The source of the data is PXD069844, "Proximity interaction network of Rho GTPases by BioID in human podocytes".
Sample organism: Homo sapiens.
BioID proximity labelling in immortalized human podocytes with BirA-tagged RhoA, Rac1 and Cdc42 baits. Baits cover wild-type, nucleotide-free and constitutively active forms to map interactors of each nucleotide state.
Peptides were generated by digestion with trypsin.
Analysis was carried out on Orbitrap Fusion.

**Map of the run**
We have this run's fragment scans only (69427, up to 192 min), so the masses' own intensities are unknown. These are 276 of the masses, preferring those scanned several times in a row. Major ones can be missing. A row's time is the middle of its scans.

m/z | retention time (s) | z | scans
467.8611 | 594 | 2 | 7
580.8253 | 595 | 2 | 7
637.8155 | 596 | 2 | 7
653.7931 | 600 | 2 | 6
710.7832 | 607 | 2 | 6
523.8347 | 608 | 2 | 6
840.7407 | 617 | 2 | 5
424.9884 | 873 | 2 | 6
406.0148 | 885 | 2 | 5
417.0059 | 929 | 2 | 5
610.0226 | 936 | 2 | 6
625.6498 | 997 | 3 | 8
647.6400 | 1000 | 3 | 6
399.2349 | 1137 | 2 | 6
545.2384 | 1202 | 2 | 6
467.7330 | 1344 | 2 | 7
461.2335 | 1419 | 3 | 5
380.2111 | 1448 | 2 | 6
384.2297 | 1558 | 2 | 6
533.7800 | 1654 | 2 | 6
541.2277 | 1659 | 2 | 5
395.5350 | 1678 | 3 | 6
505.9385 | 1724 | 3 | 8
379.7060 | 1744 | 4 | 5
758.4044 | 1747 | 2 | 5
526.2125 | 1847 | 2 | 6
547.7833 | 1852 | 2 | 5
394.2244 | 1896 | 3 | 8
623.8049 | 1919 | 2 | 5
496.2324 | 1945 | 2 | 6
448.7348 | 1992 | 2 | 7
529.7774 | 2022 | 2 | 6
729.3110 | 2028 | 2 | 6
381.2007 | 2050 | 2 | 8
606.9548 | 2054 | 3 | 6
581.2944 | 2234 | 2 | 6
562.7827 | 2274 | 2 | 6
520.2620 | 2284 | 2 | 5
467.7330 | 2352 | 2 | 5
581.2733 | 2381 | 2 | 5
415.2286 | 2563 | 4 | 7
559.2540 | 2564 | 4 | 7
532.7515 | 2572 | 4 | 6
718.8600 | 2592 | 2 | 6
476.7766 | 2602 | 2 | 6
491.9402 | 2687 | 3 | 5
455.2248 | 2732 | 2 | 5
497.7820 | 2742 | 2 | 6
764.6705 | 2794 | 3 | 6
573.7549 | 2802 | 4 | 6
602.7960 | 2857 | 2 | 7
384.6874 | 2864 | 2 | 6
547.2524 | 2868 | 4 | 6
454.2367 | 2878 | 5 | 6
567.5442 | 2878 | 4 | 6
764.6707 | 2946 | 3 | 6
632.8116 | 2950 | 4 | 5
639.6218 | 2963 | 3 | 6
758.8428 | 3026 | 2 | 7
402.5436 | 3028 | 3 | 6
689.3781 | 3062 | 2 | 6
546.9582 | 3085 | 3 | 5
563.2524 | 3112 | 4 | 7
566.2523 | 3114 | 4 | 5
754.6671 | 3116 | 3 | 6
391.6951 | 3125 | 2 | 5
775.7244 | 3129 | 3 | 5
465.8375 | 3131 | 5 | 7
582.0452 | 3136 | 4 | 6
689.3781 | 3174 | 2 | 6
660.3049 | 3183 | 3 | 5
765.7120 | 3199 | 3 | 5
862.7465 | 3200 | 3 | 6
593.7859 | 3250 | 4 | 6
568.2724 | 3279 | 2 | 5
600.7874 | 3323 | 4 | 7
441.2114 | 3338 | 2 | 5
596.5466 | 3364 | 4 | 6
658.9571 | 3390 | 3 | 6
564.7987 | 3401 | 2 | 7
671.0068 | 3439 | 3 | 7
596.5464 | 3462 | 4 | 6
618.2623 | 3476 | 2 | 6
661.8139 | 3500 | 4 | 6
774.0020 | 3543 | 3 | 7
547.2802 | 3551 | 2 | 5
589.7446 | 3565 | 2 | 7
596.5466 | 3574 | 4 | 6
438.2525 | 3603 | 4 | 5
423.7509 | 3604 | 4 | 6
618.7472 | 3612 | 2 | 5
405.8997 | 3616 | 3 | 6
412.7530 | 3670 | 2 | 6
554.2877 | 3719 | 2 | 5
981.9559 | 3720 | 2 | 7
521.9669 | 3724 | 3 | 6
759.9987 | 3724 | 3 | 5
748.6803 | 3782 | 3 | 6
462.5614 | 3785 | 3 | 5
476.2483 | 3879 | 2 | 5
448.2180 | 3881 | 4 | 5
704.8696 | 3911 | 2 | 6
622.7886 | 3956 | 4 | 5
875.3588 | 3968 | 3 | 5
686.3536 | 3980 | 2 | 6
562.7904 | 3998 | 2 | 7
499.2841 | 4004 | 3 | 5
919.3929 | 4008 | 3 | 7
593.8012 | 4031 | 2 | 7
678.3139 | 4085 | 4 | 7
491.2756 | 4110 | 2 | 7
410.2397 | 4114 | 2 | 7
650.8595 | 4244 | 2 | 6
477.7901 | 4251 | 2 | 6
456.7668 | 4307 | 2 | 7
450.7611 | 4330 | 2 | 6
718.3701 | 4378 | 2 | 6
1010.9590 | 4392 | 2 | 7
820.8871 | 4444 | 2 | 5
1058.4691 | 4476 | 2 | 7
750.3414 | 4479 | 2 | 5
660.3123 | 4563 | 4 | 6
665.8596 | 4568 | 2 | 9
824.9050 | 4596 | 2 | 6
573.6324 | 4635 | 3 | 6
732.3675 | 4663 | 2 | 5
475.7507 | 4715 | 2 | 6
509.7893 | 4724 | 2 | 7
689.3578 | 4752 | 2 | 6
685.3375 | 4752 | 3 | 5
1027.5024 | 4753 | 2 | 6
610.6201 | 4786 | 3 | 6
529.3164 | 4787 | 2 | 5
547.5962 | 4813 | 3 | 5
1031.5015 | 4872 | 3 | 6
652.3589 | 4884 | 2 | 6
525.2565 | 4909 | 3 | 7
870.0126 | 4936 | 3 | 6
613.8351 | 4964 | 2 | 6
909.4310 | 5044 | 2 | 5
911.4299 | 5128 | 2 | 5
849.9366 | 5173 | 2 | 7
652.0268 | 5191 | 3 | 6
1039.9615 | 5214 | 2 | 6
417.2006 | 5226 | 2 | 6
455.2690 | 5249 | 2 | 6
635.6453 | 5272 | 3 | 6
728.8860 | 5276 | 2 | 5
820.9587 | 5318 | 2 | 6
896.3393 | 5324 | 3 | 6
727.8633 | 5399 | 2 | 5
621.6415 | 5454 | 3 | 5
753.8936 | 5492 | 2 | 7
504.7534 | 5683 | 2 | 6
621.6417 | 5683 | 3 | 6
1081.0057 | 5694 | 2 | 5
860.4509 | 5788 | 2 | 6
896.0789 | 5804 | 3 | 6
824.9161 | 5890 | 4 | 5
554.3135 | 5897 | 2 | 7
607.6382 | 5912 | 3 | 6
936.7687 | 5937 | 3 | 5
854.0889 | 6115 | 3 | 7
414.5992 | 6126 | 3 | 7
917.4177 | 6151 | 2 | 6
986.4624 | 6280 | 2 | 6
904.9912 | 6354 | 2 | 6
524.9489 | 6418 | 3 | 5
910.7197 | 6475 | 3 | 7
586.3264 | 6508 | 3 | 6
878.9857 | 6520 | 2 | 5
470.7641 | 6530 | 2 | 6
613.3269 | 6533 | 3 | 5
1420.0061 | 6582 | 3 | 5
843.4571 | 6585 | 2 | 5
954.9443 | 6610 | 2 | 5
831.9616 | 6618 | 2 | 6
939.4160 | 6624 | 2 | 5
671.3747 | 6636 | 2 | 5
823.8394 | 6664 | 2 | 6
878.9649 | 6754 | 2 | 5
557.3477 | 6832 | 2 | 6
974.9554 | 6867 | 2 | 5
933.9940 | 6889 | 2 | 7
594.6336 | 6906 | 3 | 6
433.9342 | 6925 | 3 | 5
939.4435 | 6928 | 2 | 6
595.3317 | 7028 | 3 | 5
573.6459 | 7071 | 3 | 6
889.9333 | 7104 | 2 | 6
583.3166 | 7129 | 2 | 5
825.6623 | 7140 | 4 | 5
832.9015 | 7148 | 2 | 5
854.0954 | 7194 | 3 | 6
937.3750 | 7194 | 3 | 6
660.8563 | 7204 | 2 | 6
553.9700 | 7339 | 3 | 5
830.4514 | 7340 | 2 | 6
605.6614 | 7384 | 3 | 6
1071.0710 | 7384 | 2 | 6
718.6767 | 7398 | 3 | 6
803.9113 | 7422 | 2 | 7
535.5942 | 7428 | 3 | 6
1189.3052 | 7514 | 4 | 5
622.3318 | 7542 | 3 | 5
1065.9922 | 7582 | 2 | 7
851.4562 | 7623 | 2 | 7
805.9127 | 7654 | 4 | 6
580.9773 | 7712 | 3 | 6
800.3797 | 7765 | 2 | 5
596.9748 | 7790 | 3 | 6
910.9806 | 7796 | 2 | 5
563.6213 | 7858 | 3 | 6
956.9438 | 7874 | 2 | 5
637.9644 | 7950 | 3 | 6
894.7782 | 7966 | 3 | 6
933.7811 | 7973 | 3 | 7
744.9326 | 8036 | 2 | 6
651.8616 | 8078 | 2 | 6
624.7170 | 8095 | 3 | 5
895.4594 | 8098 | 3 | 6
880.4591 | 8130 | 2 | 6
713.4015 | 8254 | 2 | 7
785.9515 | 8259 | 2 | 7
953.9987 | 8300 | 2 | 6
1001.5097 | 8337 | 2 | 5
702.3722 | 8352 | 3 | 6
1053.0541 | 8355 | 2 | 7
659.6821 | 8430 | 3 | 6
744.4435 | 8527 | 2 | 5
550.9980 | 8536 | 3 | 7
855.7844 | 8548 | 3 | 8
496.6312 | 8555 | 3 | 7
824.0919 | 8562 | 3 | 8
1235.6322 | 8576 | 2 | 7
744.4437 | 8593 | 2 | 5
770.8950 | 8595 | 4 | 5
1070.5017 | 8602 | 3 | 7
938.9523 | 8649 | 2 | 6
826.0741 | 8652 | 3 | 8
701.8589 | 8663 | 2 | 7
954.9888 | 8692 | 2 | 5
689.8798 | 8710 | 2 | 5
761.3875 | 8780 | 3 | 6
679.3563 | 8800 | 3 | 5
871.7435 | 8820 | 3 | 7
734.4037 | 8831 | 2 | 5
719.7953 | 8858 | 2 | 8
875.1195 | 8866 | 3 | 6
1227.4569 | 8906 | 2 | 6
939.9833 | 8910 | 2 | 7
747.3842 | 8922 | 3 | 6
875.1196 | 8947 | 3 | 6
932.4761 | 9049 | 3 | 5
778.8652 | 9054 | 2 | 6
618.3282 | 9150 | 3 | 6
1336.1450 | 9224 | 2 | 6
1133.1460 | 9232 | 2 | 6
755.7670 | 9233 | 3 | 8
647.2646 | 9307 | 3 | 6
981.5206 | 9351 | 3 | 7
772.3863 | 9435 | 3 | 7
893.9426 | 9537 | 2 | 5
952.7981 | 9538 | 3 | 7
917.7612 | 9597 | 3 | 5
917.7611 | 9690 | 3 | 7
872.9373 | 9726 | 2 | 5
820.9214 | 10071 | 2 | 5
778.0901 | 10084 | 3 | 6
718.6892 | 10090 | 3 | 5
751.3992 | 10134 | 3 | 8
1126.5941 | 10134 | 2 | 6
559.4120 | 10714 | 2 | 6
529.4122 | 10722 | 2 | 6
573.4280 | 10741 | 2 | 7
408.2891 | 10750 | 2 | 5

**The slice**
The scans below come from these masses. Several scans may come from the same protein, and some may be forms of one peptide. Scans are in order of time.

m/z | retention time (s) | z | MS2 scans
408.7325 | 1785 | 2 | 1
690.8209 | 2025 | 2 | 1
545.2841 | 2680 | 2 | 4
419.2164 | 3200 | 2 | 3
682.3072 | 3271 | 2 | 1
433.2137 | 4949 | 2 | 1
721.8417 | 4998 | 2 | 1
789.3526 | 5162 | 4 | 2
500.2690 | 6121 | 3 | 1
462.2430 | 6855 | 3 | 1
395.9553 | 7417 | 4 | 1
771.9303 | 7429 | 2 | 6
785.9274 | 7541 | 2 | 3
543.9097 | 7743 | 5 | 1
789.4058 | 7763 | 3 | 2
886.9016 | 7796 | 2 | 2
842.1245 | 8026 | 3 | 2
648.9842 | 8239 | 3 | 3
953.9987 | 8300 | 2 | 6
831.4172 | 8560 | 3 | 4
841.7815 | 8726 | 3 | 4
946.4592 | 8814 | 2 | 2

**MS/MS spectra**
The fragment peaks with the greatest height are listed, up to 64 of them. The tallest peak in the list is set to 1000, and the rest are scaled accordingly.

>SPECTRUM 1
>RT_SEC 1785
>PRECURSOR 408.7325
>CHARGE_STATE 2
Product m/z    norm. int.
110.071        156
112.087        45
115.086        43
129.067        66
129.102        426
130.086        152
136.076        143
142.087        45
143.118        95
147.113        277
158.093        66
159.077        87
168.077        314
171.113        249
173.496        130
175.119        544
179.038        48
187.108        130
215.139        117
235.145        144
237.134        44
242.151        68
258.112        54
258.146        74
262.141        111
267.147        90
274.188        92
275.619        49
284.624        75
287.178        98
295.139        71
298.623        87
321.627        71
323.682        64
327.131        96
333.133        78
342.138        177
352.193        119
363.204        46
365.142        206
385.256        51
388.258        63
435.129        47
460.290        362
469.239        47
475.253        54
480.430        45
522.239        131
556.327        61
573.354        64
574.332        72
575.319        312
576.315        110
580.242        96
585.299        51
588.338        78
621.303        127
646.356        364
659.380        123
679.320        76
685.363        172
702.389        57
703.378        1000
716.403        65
Peaks accounted for:
ion	m/z
imm. R-NH3	112.087
int GA	129.067
a_2	143.118
y_1-NH3	158.093
b_2	171.113
y_1	175.119
b_3	242.151
y_2	274.188
y_5(2+)	323.682
y_6(2+)	352.193
y_3	460.290
y_4	575.319
y_5	646.356
y_6-H2O	685.363
y_6	703.378
Putative IDs: {"LGADK[+58.0055]VR": "moderate, 75%"}
Protein: Bifunctional ligase/repressor BirA (birA, P06709, Escherichia coli), a common contaminant, if the peptide is right

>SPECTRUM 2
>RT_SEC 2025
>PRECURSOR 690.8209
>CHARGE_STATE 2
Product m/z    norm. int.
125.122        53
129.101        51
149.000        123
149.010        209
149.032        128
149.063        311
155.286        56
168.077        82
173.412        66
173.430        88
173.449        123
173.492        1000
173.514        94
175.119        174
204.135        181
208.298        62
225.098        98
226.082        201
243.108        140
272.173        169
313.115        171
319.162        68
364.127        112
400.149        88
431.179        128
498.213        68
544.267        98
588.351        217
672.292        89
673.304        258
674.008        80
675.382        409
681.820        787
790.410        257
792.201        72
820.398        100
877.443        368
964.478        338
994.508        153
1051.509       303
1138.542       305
Peaks accounted for:
ion	m/z
y_1	175.119
b_2-H2O	225.098
b_2-NH3	226.082
b_2	243.108
b_3-NH3	313.115
b_4-NH3	400.149
y_6	588.351
y_7	675.382
prec-H2O(2+)	681.820
y_8	790.410
y_9	877.443
y_10	964.478
y_11	1051.509
y_12	1138.542
Putative IDs: {"QNSSSSDSGGSIVR": "very strong, 99%"}
Protein: Epidermal growth factor receptor kinase substrate 8 (EPS8, Q12929)

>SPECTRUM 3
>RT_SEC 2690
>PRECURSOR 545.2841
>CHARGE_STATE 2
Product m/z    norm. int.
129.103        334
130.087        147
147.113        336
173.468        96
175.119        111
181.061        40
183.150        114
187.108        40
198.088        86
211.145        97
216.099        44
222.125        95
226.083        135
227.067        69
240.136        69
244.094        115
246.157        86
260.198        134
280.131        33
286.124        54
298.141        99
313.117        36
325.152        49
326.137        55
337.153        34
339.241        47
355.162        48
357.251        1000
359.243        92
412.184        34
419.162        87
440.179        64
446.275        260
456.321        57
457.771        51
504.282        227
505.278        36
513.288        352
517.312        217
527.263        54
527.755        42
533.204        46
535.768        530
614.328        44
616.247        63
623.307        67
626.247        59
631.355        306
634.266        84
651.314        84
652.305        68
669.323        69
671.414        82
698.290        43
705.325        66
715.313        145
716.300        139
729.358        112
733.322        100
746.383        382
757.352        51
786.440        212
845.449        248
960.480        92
Peaks accounted for:
ion	m/z
y_1-H2O	129.103
y_1-NH3	130.087
y_1	147.113
b_2-CH4SO	240.136
y_2	260.198
b_2-H2O	286.124
y_3-H2O	339.241
b_3-CH4SO	355.162
y_3	357.251
b_3	419.162
y_4	456.321
y_8(2+)	457.771
prec-CH4SO(2+)	513.288
b_4	533.204
b_5-H2O	616.247
b_6-CH4SO	669.323
y_6	671.414
a_6	705.325
b_6-H2O	715.313
b_6-NH3	716.300
b_6	733.322
y_7	786.440
Putative IDs: {"[+27.9949]-M[+15.9949]KDNTVPLK": "strong, 90%"}
Protein: Bifunctional ligase/repressor BirA (birA, P06709, Escherichia coli), a common contaminant

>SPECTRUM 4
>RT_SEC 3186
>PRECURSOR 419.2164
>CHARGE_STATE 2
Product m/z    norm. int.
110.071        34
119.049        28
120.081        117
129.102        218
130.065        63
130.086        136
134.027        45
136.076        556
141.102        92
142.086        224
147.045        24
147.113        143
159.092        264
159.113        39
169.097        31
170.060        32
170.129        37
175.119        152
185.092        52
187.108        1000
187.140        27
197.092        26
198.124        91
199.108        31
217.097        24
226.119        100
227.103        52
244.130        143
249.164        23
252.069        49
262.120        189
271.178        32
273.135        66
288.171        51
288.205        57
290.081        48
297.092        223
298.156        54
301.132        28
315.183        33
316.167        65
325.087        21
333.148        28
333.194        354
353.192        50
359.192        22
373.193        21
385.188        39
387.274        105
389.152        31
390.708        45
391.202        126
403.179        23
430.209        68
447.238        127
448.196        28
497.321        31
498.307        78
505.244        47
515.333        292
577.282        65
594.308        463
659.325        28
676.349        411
Peaks accounted for:
ion	m/z
imm. F	120.081
y_1-H2O	129.102
y_1-NH3	130.086
y_1	147.113
imm. W	159.092
b_3-H2O	226.119
b_3	244.130
int FGG	262.120
int GGW	301.132
y_2-H2O	315.183
y_2-NH3	316.167
y_2	333.194
b_4-H2O	373.193
y_7(2+)	390.708
b_4	391.202
b_5-H2O	430.209
y_4	447.238
b_6	505.244
y_5-NH3	577.282
y_5	594.308
y_6-NH3	676.349
Putative IDs: {"GSVFGGWK": "strong, 95%"}
Protein: Alcohol dehydrogenase 6 (ADH6, P28332)

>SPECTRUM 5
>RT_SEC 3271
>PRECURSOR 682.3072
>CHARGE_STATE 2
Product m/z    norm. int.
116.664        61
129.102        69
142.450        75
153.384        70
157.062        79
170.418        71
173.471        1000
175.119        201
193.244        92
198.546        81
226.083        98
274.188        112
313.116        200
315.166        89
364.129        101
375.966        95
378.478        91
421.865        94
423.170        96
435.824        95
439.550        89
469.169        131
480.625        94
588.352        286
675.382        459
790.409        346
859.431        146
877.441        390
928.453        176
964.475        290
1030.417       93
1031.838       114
Against scan 2, this peptide measures about 17.03 Da lighter. The peaks in common include scan 2's y_1, y_6, y_7, y_8, y_9 and y_10. Shifted by that mass: that scan's b_2 to 226.083.
Peaks accounted for:
ion	m/z
y_1	175.119
b_2	226.083
y_2	274.188
b_3	313.116
int GGSI	315.166
b_5-H2O	469.169
y_6	588.352
y_7	675.382
y_8	790.409
y_9-H2O	859.431
y_9	877.441
y_10	964.475
Putative IDs: {"[-17.0265]-QNSSSSDSGGSIVR": "very strong, 99%"}
Protein: Epidermal growth factor receptor kinase substrate 8 (EPS8, Q12929)

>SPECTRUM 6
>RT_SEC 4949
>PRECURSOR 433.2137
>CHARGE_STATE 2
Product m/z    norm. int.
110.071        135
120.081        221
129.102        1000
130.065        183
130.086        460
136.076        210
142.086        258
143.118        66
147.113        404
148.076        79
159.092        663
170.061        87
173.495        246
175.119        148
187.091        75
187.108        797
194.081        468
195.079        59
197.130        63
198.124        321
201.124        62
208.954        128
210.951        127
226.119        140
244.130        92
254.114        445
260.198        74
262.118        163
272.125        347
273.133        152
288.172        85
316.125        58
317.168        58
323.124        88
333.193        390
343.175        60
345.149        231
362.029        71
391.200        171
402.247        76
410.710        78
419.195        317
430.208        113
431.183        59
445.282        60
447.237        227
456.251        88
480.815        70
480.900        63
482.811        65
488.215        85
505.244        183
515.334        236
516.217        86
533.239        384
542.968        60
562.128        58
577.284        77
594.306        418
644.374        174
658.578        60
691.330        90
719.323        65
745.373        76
Against scan 4, the neutral mass is about 27.99 Da heavier. Recurring here: that scan's y_1, y_2, y_4 and y_5. Moved by the same mass: scan 4's b_3 to 272.125, b_4 to 419.195, b_6 to 533.239.
Peaks accounted for:
ion	m/z
imm. F	120.081
y_1-H2O	129.102
y_1-NH3	130.086
y_1	147.113
imm. W	159.092
a_3	244.130
b_3-H2O	254.114
int FGG	262.118
b_3	272.125
y_2	333.193
a_4	391.200
b_4	419.195
y_4-NH3	430.208
y_4	447.237
a_6	505.244
b_6	533.239
y_5-NH3	577.284
y_5	594.306
b_7	719.323
Putative IDs: {"[+27.9949]-GSVFGGWK": "moderate, 75%", "GS[+27.9949]VFGGWK": "very weak, 10%"}
Protein: Alcohol dehydrogenase 6 (ADH6, P28332)

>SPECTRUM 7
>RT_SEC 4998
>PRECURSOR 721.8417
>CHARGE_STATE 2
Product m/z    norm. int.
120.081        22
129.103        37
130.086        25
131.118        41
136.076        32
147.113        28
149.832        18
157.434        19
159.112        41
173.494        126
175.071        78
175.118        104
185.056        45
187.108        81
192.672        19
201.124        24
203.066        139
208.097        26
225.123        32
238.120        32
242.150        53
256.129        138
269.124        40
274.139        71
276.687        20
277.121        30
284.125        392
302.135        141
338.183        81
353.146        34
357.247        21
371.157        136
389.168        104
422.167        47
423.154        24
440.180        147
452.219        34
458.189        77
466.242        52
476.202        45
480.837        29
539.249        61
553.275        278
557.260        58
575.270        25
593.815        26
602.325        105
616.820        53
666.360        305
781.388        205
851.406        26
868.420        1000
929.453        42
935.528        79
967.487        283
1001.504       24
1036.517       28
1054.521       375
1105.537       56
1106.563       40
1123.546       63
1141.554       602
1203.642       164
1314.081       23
Peaks accounted for:
ion	m/z
imm. Y	136.076
int SV-CO	159.112
a_2	175.071
y_1	175.118
b_2-H2O	185.056
int SV	187.108
int IS	201.124
b_2	203.066
a_3	274.139
b_3-H2O	284.125
b_3	302.135
y_2	338.183
b_4-H2O	371.157
b_4	389.168
b_5-H2O	458.189
y_3	466.242
b_5	476.202
y_4	553.275
b_6-H2O	557.260
b_6	575.270
y_5	666.360
y_6	781.388
y_7	868.420
y_8	967.487
y_9-H2O	1036.517
y_9	1054.521
y_10-H2O	1123.546
y_10	1141.554
Putative IDs: {"DSVSSVSDISQYR": "very strong, 99%"}
Protein: Epidermal growth factor receptor kinase substrate 8 (EPS8, Q12929)

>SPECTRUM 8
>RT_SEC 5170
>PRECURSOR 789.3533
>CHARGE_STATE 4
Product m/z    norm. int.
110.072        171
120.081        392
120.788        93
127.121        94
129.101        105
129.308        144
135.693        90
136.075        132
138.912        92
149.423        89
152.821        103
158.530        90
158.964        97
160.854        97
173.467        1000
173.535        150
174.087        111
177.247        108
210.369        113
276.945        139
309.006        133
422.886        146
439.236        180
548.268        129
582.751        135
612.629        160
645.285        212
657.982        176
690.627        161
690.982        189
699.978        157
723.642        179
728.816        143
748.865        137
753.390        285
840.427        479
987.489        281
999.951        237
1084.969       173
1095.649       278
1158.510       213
Peaks accounted for:
ion	m/z
imm. H	110.072
imm. F	120.081
imm. Y	136.075
y_3	439.236
b_10(2+)	582.751
b_17(3+)	645.285
b_12(2+)	728.816
y_6	753.390
y_7	840.427
y_8	987.489
b_18-H3PO4(2+)	999.951
Putative IDs: {"RLSTEHS[+79.9663]SVSEYHPADGYAFSSNIYTR": "very weak, 20%", "RLS[+79.9663]TEHSSVSEYHPADGYAFSSNIYTR": "very weak, 20%", "RLSTEHSS[+79.9663]VSEYHPADGYAFSSNIYTR": "very weak, 15%", "RLSTEHSSVS[+79.9663]EYHPADGYAFSSNIYTR": "very weak, 15%"}
Protein: Epidermal growth factor receptor kinase substrate 8 (EPS8, Q12929), if the peptide is right

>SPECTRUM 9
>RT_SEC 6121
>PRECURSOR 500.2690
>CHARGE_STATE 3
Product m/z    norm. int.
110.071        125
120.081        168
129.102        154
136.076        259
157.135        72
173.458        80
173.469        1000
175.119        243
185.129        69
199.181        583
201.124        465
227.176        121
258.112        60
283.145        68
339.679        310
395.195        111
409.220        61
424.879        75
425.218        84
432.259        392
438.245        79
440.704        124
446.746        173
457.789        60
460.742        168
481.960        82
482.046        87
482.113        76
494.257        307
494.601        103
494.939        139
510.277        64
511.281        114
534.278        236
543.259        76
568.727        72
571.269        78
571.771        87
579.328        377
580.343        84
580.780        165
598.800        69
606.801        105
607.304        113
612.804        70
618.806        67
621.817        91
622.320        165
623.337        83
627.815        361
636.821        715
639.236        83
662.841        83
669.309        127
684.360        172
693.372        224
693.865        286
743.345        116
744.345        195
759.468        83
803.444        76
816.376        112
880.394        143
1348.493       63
Peaks accounted for:
ion	m/z
imm. F	120.081
y_1	175.119
a_2	199.181
int IS	201.124
b_2	227.176
b_7-H2O(2+)	395.195
y_11(3+)	424.879
y_11(3+) iso1	425.218
y_4	432.259
b_8(2+)	460.742
y_8(2+)	494.257
prec-NH3(3+)	494.601
prec-NH3(3+) iso1	494.939
b_9(2+)	534.278
y_9-NH3(2+)	543.259
y_10-H2O(2+)	571.269
y_10-NH3(2+)	571.771
y_5	579.328
y_11-H2O(2+)	627.815
y_11(2+)	636.821
b_12(2+)	662.841
y_12-H2O(2+)	684.360
y_12(2+)	693.372
Putative IDs: {"LIIGDKEIFGISR with a calcium ion in place of two protons (+37.947 Da) (unlocalised)": "strong, 90%"}
Protein: Bifunctional ligase/repressor BirA (birA, P06709, Escherichia coli), a common contaminant

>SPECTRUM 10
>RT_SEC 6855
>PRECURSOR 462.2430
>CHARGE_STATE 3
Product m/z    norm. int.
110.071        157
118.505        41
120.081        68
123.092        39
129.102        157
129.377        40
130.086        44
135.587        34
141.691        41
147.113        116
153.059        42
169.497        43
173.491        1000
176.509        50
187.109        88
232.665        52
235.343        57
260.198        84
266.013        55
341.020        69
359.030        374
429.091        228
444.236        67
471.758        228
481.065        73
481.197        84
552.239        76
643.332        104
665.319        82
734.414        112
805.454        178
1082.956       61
Peaks accounted for:
ion	m/z
imm. H	110.071
y_1-H2O	129.102
y_1-NH3	130.086
y_1	147.113
a_2	187.109
y_2	260.198
y_8(2+)	471.758
y_11(2+)	643.332
y_6	734.414
y_7	805.454
Putative IDs: {"VDDIHAIC[+58.0055]SLLK": "very strong, 99%"}
Protein: Rac GTPase-activating protein 1 (RACGAP1, Q9H0H5)

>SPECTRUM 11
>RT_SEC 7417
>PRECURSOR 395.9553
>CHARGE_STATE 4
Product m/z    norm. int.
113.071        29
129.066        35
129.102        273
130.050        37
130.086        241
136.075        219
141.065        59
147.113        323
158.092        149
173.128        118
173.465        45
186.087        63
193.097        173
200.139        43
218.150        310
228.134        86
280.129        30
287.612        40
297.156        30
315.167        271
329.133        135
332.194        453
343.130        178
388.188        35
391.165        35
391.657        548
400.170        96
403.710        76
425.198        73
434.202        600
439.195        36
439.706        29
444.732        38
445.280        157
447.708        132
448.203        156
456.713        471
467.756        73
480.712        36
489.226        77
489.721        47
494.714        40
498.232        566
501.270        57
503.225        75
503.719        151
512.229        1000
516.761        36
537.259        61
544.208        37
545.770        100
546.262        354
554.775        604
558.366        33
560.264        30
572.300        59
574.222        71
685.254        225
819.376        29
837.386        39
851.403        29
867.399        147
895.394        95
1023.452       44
Peaks accounted for:
ion	m/z
y_1-H2O	129.102
y_1-NH3	130.086
imm. Y	136.075
y_1	147.113
a_2	193.097
y_2-H2O	200.139
y_2	218.150
a_3	280.129
y_3-NH3	315.167
y_3	332.194
y_4	445.280
y_5	558.366
b_6	685.254
a_8	867.399
b_8	895.394
b_9	1023.452
Putative IDs: {"GYSLPEPIQLLNAK plus a calcium ion in place of two protons (+37.947 Da), site not determined": "strong, 90%"}
Protein: Bifunctional ligase/repressor BirA (birA, P06709, Escherichia coli), a common contaminant

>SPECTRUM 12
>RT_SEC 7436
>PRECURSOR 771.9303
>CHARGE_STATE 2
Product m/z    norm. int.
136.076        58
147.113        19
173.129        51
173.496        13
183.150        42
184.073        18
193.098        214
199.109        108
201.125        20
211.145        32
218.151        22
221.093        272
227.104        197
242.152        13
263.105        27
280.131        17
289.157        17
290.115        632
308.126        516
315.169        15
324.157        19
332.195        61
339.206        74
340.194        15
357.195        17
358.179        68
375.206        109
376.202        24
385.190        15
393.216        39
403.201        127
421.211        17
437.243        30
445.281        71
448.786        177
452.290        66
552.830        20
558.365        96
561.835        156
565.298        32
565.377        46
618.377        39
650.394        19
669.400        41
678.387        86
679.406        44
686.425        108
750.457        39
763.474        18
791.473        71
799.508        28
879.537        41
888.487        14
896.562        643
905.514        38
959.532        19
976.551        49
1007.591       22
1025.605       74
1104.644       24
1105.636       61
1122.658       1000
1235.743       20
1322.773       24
Compared with scan 11, the neutral mass is about 37.95 Da lighter. Recurring here: that scan's y_1, y_2, y_3, y_4 and y_5.
Peaks accounted for:
ion	m/z
imm. Y	136.076
y_1	147.113
int LP-CO	183.150
a_2	193.098
int PE-CO	199.109
y_2-NH3	201.125
int LP	211.145
y_2	218.151
b_2	221.093
int PE	227.104
int IQ	242.152
a_3	280.131
b_3-H2O	290.115
b_3	308.126
y_3-NH3	315.169
int PEP	324.157
y_3	332.195
int PIQ	339.206
a_4	393.216
b_4-H2O	403.201
b_4	421.211
int LPEP	437.243
y_4	445.281
y_8(2+)	448.786
int PIQL	452.290
y_10-H2O(2+)	552.830
y_5	558.365
y_10(2+)	561.835
int PEPIQ	565.298
int PIQLL	565.377
y_11(2+)	618.377
y_6-NH3	669.400
int PEPIQL	678.387
y_6	686.425
y_7	799.508
y_8-NH3	879.537
y_8	896.562
y_9-H2O	1007.591
y_9	1025.605
y_10-H2O	1104.644
y_10-NH3	1105.636
y_10	1122.658
y_11	1235.743
y_12	1322.773
Putative IDs: {"GYSLPEPIQLLNAK": "very strong, 99%"}
Protein: Bifunctional ligase/repressor BirA (birA, P06709, Escherichia coli), a common contaminant

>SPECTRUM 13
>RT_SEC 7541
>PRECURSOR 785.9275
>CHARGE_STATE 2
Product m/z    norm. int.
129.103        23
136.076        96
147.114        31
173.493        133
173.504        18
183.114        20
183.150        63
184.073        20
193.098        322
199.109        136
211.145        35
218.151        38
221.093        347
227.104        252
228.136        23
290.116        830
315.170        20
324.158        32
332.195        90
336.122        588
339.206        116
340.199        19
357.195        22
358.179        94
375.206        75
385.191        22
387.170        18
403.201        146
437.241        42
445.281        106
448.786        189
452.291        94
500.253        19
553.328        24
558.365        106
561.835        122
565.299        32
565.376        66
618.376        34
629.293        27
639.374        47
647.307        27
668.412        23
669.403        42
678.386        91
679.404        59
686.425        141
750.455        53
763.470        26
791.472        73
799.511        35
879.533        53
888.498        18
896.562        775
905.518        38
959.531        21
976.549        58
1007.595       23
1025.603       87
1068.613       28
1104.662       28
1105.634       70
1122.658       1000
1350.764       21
Against scan 12, the neutral mass is about 27.99 Da heavier. Shared peaks include that scan's y_6, y_7, y_8, y_8(2+), y_9, y_10, y_10(2+) and y_11(2+). Shifted by that mass: that scan's b_3 to 336.122, y_12 to 1350.764.
Peaks accounted for:
ion	m/z
y_1-H2O	129.103
imm. Y	136.076
y_1	147.114
int LP-CO	183.150
a_2	193.098
int PE-CO	199.109
int LP	211.145
y_2	218.151
b_2	221.093
int PE	227.104
int LN	228.136
y_3-NH3	315.170
int PEP	324.158
y_3	332.195
b_3	336.122
int PIQ	339.206
int LPEP	437.241
y_4	445.281
y_8(2+)	448.786
int PIQL	452.291
y_5	558.365
y_10(2+)	561.835
int PEPIQ	565.299
int PIQLL	565.376
y_11(2+)	618.376
y_6-NH3	669.403
int PEPIQL	678.386
y_6	686.425
y_7	799.511
y_8-NH3	879.533
y_8	896.562
y_9-H2O	1007.595
y_9	1025.603
y_10-NH3	1105.634
y_10	1122.658
y_12	1350.764
Putative IDs: {"GYS[+27.9949]LPEPIQLLNAK": "moderate, 80%", "[+27.9949]-GYSLPEPIQLLNAK": "very weak, 10%"}
Protein: Bifunctional ligase/repressor BirA (birA, P06709, Escherichia coli), a common contaminant

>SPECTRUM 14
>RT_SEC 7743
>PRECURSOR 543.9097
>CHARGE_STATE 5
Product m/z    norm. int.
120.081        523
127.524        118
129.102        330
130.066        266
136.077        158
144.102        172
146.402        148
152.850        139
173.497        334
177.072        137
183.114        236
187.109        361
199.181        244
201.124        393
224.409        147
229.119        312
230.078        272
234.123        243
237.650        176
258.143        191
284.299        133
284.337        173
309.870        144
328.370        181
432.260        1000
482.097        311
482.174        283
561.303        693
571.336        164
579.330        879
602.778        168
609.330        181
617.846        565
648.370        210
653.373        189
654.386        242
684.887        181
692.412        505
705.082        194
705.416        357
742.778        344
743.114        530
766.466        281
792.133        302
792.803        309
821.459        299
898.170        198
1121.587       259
Peaks accounted for:
ion	m/z
imm. F	120.081
a_2	201.124
b_2	229.119
int DN	230.078
y_4	432.260
y_10(2+)	561.303
y_5	579.330
y_11-NH3(2+)	609.330
y_11(2+)	617.846
b_11(2+)	684.887
y_6	692.412
y_18(3+)	705.082
y_18(3+) iso1	705.416
y_19(3+)	742.778
y_19(3+) iso1	743.114
y_7	821.459
y_10	1121.587
Putative IDs: {"LDNFINRPVK[+58.0055]LIIGDKEIFGISR": "very weak, 35%"}
Protein: Bifunctional ligase/repressor BirA (birA, P06709, Escherichia coli), a common contaminant, if the peptide is right

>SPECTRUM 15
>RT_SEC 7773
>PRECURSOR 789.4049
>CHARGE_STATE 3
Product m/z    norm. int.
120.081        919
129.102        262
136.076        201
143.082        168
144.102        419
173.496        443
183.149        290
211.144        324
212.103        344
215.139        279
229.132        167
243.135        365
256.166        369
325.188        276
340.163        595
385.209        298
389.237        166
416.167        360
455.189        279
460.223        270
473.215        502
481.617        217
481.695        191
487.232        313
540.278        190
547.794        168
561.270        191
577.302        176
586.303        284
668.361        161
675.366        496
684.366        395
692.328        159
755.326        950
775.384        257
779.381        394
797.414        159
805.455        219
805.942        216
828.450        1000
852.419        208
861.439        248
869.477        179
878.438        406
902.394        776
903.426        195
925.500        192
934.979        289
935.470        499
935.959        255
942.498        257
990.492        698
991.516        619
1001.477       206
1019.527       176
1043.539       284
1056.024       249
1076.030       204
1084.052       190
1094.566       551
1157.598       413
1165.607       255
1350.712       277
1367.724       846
Peaks accounted for:
ion	m/z
imm. F	120.081
y_1-H2O	129.102
imm. Y	136.076
b_2	143.082
b_3	256.166
b_4	385.209
y_3-H2O	460.223
y_8(2+)	547.794
y_11(2+)	668.361
y_14-H2O(2+)	852.419
y_14(2+)	861.439
y_15(2+)	934.979
y_16(2+)	991.516
y_17(2+)	1056.024
y_8	1094.566
y_9	1165.607
Putative IDs: {"AALELFEQEGLAPYLSRW[+15.9949]EK": "weak, 40%"}
Protein: Bifunctional ligase/repressor BirA (birA, P06709, Escherichia coli), a common contaminant, if the peptide is right

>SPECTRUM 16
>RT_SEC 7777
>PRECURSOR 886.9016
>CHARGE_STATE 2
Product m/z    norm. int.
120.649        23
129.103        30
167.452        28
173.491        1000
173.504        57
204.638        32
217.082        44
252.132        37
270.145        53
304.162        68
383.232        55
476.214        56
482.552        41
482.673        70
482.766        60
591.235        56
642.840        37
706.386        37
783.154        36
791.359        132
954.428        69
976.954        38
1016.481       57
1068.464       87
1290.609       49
Peaks accounted for:
ion	m/z
b_2	217.082
y_2	304.162
y_4	476.214
y_5	591.235
y_7	791.359
y_8	954.428
y_9	1068.464
Putative IDs: {"DTIDFLNYTVN[+0.9840]GDER": "very strong, 99%"}
Protein: Epidermal growth factor receptor kinase substrate 8 (EPS8, Q12929)

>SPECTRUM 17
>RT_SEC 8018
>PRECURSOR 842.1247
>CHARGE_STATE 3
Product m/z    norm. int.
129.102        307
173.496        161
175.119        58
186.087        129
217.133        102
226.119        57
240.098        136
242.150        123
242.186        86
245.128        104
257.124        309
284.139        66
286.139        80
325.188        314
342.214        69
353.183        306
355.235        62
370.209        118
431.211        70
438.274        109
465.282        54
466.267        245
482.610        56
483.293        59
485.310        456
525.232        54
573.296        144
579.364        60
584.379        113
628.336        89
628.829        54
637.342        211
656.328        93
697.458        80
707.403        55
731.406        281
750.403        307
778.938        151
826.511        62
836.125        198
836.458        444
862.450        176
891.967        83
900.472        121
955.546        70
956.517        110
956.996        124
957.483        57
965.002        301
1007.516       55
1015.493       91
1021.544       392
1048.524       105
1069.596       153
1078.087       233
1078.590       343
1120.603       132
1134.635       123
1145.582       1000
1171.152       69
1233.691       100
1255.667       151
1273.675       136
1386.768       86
Peaks accounted for:
ion	m/z
y_1	175.119
b_2	186.087
b_3-NH3	240.098
int GAL	242.150
int IK	242.186
b_3	257.124
int PW	284.139
int DGI	286.139
a_4	342.214
b_4-NH3	353.183
int GALL	355.235
b_4	370.209
b_5-H2O	465.282
b_5-NH3	466.267
b_5	483.293
y_10(2+)	573.296
y_11-H2O(2+)	628.336
y_11-NH3(2+)	628.829
y_11(2+)	637.342
b_7-H2O	707.403
y_7	731.406
y_14(2+)	778.938
prec-H2O(3+)	836.125
y_15(2+)	836.458
y_8	862.450
y_16-NH3(2+)	891.967
y_16(2+)	900.472
y_17(2+)	965.002
b_10-H2O	1007.516
y_18(2+)	1021.544
y_9	1048.524
y_19(2+)	1078.087
y_19(2+) iso1	1078.590
b_11-H2O	1120.603
y_20(2+)	1134.635
y_10	1145.582
b_12-H2O	1233.691
y_11-H2O	1255.667
y_11	1273.675
y_12	1386.768
Putative IDs: {"QGALLLEQDGIIKPWMGGEISLR": "very strong, 99%"}
Protein: Bifunctional ligase/repressor BirA (birA, P06709, Escherichia coli), a common contaminant
Another precursor seems to contribute: ALPFWNEEIVPQIK (2+), giving y_4 485.310, y_5 584.379, y_7 826.511, y_8 955.546, y_9 1069.596

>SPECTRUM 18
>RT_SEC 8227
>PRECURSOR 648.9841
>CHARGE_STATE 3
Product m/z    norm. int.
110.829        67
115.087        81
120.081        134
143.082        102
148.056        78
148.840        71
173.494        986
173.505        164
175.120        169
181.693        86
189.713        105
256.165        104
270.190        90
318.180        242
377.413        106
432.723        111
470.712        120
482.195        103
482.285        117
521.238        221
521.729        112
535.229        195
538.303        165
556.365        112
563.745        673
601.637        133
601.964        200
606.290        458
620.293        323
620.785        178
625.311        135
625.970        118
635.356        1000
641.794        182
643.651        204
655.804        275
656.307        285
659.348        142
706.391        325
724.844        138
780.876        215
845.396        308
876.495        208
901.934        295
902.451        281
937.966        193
Peaks accounted for:
ion	m/z
a_2	115.087
imm. F	120.081
b_2	143.082
y_1	175.120
b_3	256.165
y_5(2+)	318.180
y_4	538.303
y_16(3+)	625.311
y_5	635.356
y_11-H2O(2+)	641.794
y_6	706.391
y_13(2+)	780.876
y_14(2+)	845.396
y_8	876.495
y_15(2+)	901.934
b_8	902.451
Putative IDs: {"AALELFEQEGLAPYLSR + a calcium ion in place of two protons (+37.947 Da) (site open)": "strong, 90%"}
Protein: Bifunctional ligase/repressor BirA (birA, P06709, Escherichia coli), a common contaminant

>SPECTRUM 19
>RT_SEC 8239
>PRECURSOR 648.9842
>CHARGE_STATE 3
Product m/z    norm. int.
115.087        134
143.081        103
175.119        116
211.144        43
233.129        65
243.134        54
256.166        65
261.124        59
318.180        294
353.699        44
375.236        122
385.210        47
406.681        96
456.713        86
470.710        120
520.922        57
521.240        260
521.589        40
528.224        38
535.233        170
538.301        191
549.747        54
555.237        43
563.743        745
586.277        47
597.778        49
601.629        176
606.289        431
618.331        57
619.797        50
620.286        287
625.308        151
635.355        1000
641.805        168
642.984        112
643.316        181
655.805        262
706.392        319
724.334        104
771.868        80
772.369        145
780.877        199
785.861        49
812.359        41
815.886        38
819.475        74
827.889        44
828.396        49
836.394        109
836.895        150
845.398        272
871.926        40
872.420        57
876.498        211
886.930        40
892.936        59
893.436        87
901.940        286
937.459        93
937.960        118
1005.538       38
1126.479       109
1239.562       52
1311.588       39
Same precursor as scan 18 and at about the same time. A modification may sit on another residue here, which would move the fragments between the two sites. The peaks in common include that scan's y_5, y_5(2+), y_6, y_8, y_13(2+), y_14(2+), y_15(2+) and y_16(3+).
Peaks accounted for:
ion	m/z
a_2	115.087
b_2	143.081
y_1	175.119
int PY-CO	233.129
int LE	243.134
b_3	256.166
int PY	261.124
y_5(2+)	318.180
y_6(2+)	353.699
y_3	375.236
b_4	385.210
y_4	538.301
y_15(3+)	601.629
y_5-NH3	618.331
y_16(3+)	625.308
y_5	635.355
prec-H2O(3+)	642.984
prec-NH3(3+)	643.316
y_6	706.392
y_12(2+)	724.334
y_13-H2O(2+)	771.868
y_13-NH3(2+)	772.369
y_13(2+)	780.877
b_7	812.359
y_7	819.475
y_14-H2O(2+)	836.394
y_14-H2O(2+) iso1	836.895
y_14(2+)	845.398
y_8	876.498
y_15-H2O(2+)	892.936
y_15-H2O(2+) iso1	893.436
y_15(2+)	901.940
y_16(2+)	937.459
y_16(2+) iso1	937.960
y_9	1005.538
b_10	1126.479
b_11	1239.562
Putative IDs: {"AALELFEQEGLAPYLSR plus a calcium ion in place of two protons (+37.947 Da), site not determined": "strong, 90%"}
Protein: Bifunctional ligase/repressor BirA (birA, P06709, Escherichia coli), a common contaminant

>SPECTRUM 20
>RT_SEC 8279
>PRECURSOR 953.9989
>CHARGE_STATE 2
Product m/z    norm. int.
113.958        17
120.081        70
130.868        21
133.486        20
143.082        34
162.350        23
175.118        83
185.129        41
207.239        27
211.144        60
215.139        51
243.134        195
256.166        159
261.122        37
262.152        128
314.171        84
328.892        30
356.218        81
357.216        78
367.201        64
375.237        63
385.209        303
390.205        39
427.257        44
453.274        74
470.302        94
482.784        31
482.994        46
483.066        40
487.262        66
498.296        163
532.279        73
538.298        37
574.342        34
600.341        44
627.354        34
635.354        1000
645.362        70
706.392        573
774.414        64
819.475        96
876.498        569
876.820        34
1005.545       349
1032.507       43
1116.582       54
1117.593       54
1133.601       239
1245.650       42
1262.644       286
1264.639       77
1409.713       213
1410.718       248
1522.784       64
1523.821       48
Relative to scan 18, this peptide measures about 37.95 Da lighter. Shared peaks include that scan's b_2, b_3, y_1, y_4, y_5, y_6 and y_8.
Peaks accounted for:
ion	m/z
imm. F	120.081
b_2	143.082
y_1	175.118
int AL	185.129
int LE-CO	215.139
int LE	243.134
b_3	256.166
int PY	261.122
y_2	262.152
int ALE	314.171
int LEL	356.218
a_4	357.216
b_4-H2O	367.201
y_3	375.237
b_4	385.209
int ELF	390.205
int ALEL	427.257
a_5	470.302
b_5	498.296
y_4	538.298
b_6-H2O	627.354
y_5	635.354
b_6	645.362
y_6	706.392
b_7	774.414
y_7	819.475
y_8	876.498
y_9	1005.545
y_10-NH3	1116.582
y_10-NH3 iso1	1117.593
y_10	1133.601
y_11	1262.644
y_12	1409.713
y_12 iso1	1410.718
y_13	1522.784
Putative IDs: {"AALELFEQEGLAPYLSR": "very strong, 99%"}
Protein: Bifunctional ligase/repressor BirA (birA, P06709, Escherichia coli), a common contaminant

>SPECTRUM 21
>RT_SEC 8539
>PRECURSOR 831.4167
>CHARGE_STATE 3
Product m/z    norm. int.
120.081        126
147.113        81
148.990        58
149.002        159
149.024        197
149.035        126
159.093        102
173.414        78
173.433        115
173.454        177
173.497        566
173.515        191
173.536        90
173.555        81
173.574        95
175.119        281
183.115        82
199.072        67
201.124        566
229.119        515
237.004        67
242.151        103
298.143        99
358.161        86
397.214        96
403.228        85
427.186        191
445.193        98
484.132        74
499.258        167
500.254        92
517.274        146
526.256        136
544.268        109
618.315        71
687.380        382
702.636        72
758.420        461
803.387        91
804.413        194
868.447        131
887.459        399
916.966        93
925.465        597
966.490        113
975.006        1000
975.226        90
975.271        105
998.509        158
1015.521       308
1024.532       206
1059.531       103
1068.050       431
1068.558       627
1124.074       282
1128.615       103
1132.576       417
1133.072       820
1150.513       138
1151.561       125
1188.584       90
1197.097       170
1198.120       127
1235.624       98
Peaks accounted for: none made
Putative IDs: not identified

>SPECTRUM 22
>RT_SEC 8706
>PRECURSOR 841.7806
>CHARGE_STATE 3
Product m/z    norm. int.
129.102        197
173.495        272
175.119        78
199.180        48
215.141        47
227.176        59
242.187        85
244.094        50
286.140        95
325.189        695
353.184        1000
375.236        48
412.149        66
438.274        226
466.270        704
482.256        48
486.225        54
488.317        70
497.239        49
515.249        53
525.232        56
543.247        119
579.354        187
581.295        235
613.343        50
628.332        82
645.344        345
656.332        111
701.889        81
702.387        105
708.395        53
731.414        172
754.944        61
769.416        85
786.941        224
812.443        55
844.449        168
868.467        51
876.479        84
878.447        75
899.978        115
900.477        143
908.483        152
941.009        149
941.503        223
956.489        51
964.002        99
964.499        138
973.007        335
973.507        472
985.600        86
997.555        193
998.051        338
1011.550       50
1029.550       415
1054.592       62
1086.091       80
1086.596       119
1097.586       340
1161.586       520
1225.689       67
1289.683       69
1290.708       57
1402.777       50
Peaks accounted for:
ion	m/z
y_1	175.119
int LL-CO	199.180
int LL	227.176
int IK	242.187
int QD	244.094
int DGI	286.140
a_4	325.189
b_4	353.184
y_3	375.236
a_5	438.274
b_5	466.270
int LEQD	486.225
y_4	488.317
b_6	579.354
y_10(2+)	581.295
y_11-CH4SO(2+)	613.343
y_11(2+)	645.344
y_12(2+)	701.889
y_12(2+) iso1	702.387
b_7	708.395
y_7	731.414
y_14-CH4SO(2+)	754.944
y_14(2+)	786.941
y_15(2+)	844.449
y_16-CH4SO(2+)	876.479
y_8	878.447
y_16-NH3(2+)	899.978
y_16-NH3(2+) iso1	900.477
y_16(2+)	908.483
y_17-CH4SO(2+)	941.009
y_17-CH4SO(2+) iso1	941.503
y_17-H2O(2+)	964.002
y_17-NH3(2+)	964.499
y_17(2+)	973.007
y_17(2+) iso1	973.507
y_18-CH4SO(2+)	997.555
y_18-CH4SO(2+) iso1	998.051
y_18(2+)	1029.550
y_19(2+)	1086.091
y_19(2+) iso1	1086.596
y_10-CH4SO	1097.586
y_10	1161.586
y_11	1289.683
y_12	1402.777
Putative IDs: {"[-17.0265]-QGALLLEQDGIIKPWM[+15.9949]GGEISLR": "very strong, 99%"}
Protein: Bifunctional ligase/repressor BirA (birA, P06709, Escherichia coli), a common contaminant

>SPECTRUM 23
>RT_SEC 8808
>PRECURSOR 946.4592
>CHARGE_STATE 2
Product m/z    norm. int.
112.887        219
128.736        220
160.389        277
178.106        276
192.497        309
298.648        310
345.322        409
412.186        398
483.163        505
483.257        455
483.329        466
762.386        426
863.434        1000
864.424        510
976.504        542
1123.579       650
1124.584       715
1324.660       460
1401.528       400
Peaks accounted for:
ion	m/z
int PENA	412.186
y_6	762.386
y_7	863.434
y_8	976.504
y_9	1123.579
y_9 iso1	1124.584
Putative IDs: {"IDPENAEFLTALC[+58.0055]ELR": "strong, 90%"}
Protein: Interferon-induced protein with tetratricopeptide repeats 5 (IFIT5, Q13325)

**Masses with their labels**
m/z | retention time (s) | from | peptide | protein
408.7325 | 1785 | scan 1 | LGADK[+58.0055]VR (uncertain) | birA of Escherichia coli, a contaminant, if the peptide is right
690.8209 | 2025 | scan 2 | QNSSSSDSGGSIVR | EPS8
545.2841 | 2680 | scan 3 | [+27.9949]-M[+15.9949]KDNTVPLK | birA of Escherichia coli, a contaminant
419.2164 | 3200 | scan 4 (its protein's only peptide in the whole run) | GSVFGGWK | ADH6 (rests on one peptide)
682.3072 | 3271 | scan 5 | [-17.0265]-QNSSSSDSGGSIVR | EPS8
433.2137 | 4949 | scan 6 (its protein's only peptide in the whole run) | [+27.9949]-GSVFGGWK (site uncertain) | ADH6 (rests on one peptide)
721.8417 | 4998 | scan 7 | DSVSSVSDISQYR | EPS8
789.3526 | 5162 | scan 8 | RLSTEHS[+79.9663]SVSEYHPADGYAFSSNIYTR (only a guess) | EPS8, if the peptide is right
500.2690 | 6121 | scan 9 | LIIGDKEIFGISR with a calcium ion in place of two protons (+37.947 Da); the site is not settled | birA of Escherichia coli, a contaminant
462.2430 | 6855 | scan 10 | VDDIHAIC[+58.0055]SLLK | RACGAP1
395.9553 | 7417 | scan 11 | GYSLPEPIQLLNAK plus a calcium ion in place of two protons (+37.947 Da), site not determined | birA of Escherichia coli, a contaminant
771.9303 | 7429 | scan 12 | GYSLPEPIQLLNAK | birA of Escherichia coli, a contaminant
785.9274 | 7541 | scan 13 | GYS[+27.9949]LPEPIQLLNAK (site uncertain) | birA of Escherichia coli, a contaminant
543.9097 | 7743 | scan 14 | LDNFINRPVK[+58.0055]LIIGDKEIFGISR (only a guess) | birA of Escherichia coli, a contaminant, if the peptide is right
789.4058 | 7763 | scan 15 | AALELFEQEGLAPYLSRW[+15.9949]EK (only a guess) | birA of Escherichia coli, a contaminant, if the peptide is right
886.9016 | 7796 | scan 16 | DTIDFLNYTVN[+0.9840]GDER | EPS8
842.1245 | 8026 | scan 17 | QGALLLEQDGIIKPWMGGEISLR | birA of Escherichia coli, a contaminant
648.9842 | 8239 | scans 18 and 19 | AALELFEQEGLAPYLSR with a calcium ion in place of two protons (+37.947 Da); the site is not settled | birA of Escherichia coli, a contaminant
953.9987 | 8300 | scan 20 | AALELFEQEGLAPYLSR | birA of Escherichia coli, a contaminant
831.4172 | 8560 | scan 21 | no label | -
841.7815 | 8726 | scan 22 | [-17.0265]-QGALLLEQDGIIKPWM[+15.9949]GGEISLR | birA of Escherichia coli, a contaminant
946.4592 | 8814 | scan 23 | IDPENAEFLTALC[+58.0055]ELR | IFIT5

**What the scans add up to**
- Scans 2, 5, 7 and 16: 3 peptides of Epidermal growth factor receptor kinase substrate 8 (EPS8, Q12929). These scans cover residues 54-66, 389-403 and 657-670 of its 822 residues. Scan 8 may belong here too.
- Scans 3, 9, 11, 12, 13, 17, 18, 19, 20 and 22: 5 peptides of Bifunctional ligase/repressor BirA (birA, P06709, Escherichia coli), a common contaminant. These scans cover residues 1-9, 57-70, 248-264, 278-290 and 295-317 of its 321 residues. Scans 1, 14 and 15 may belong here too.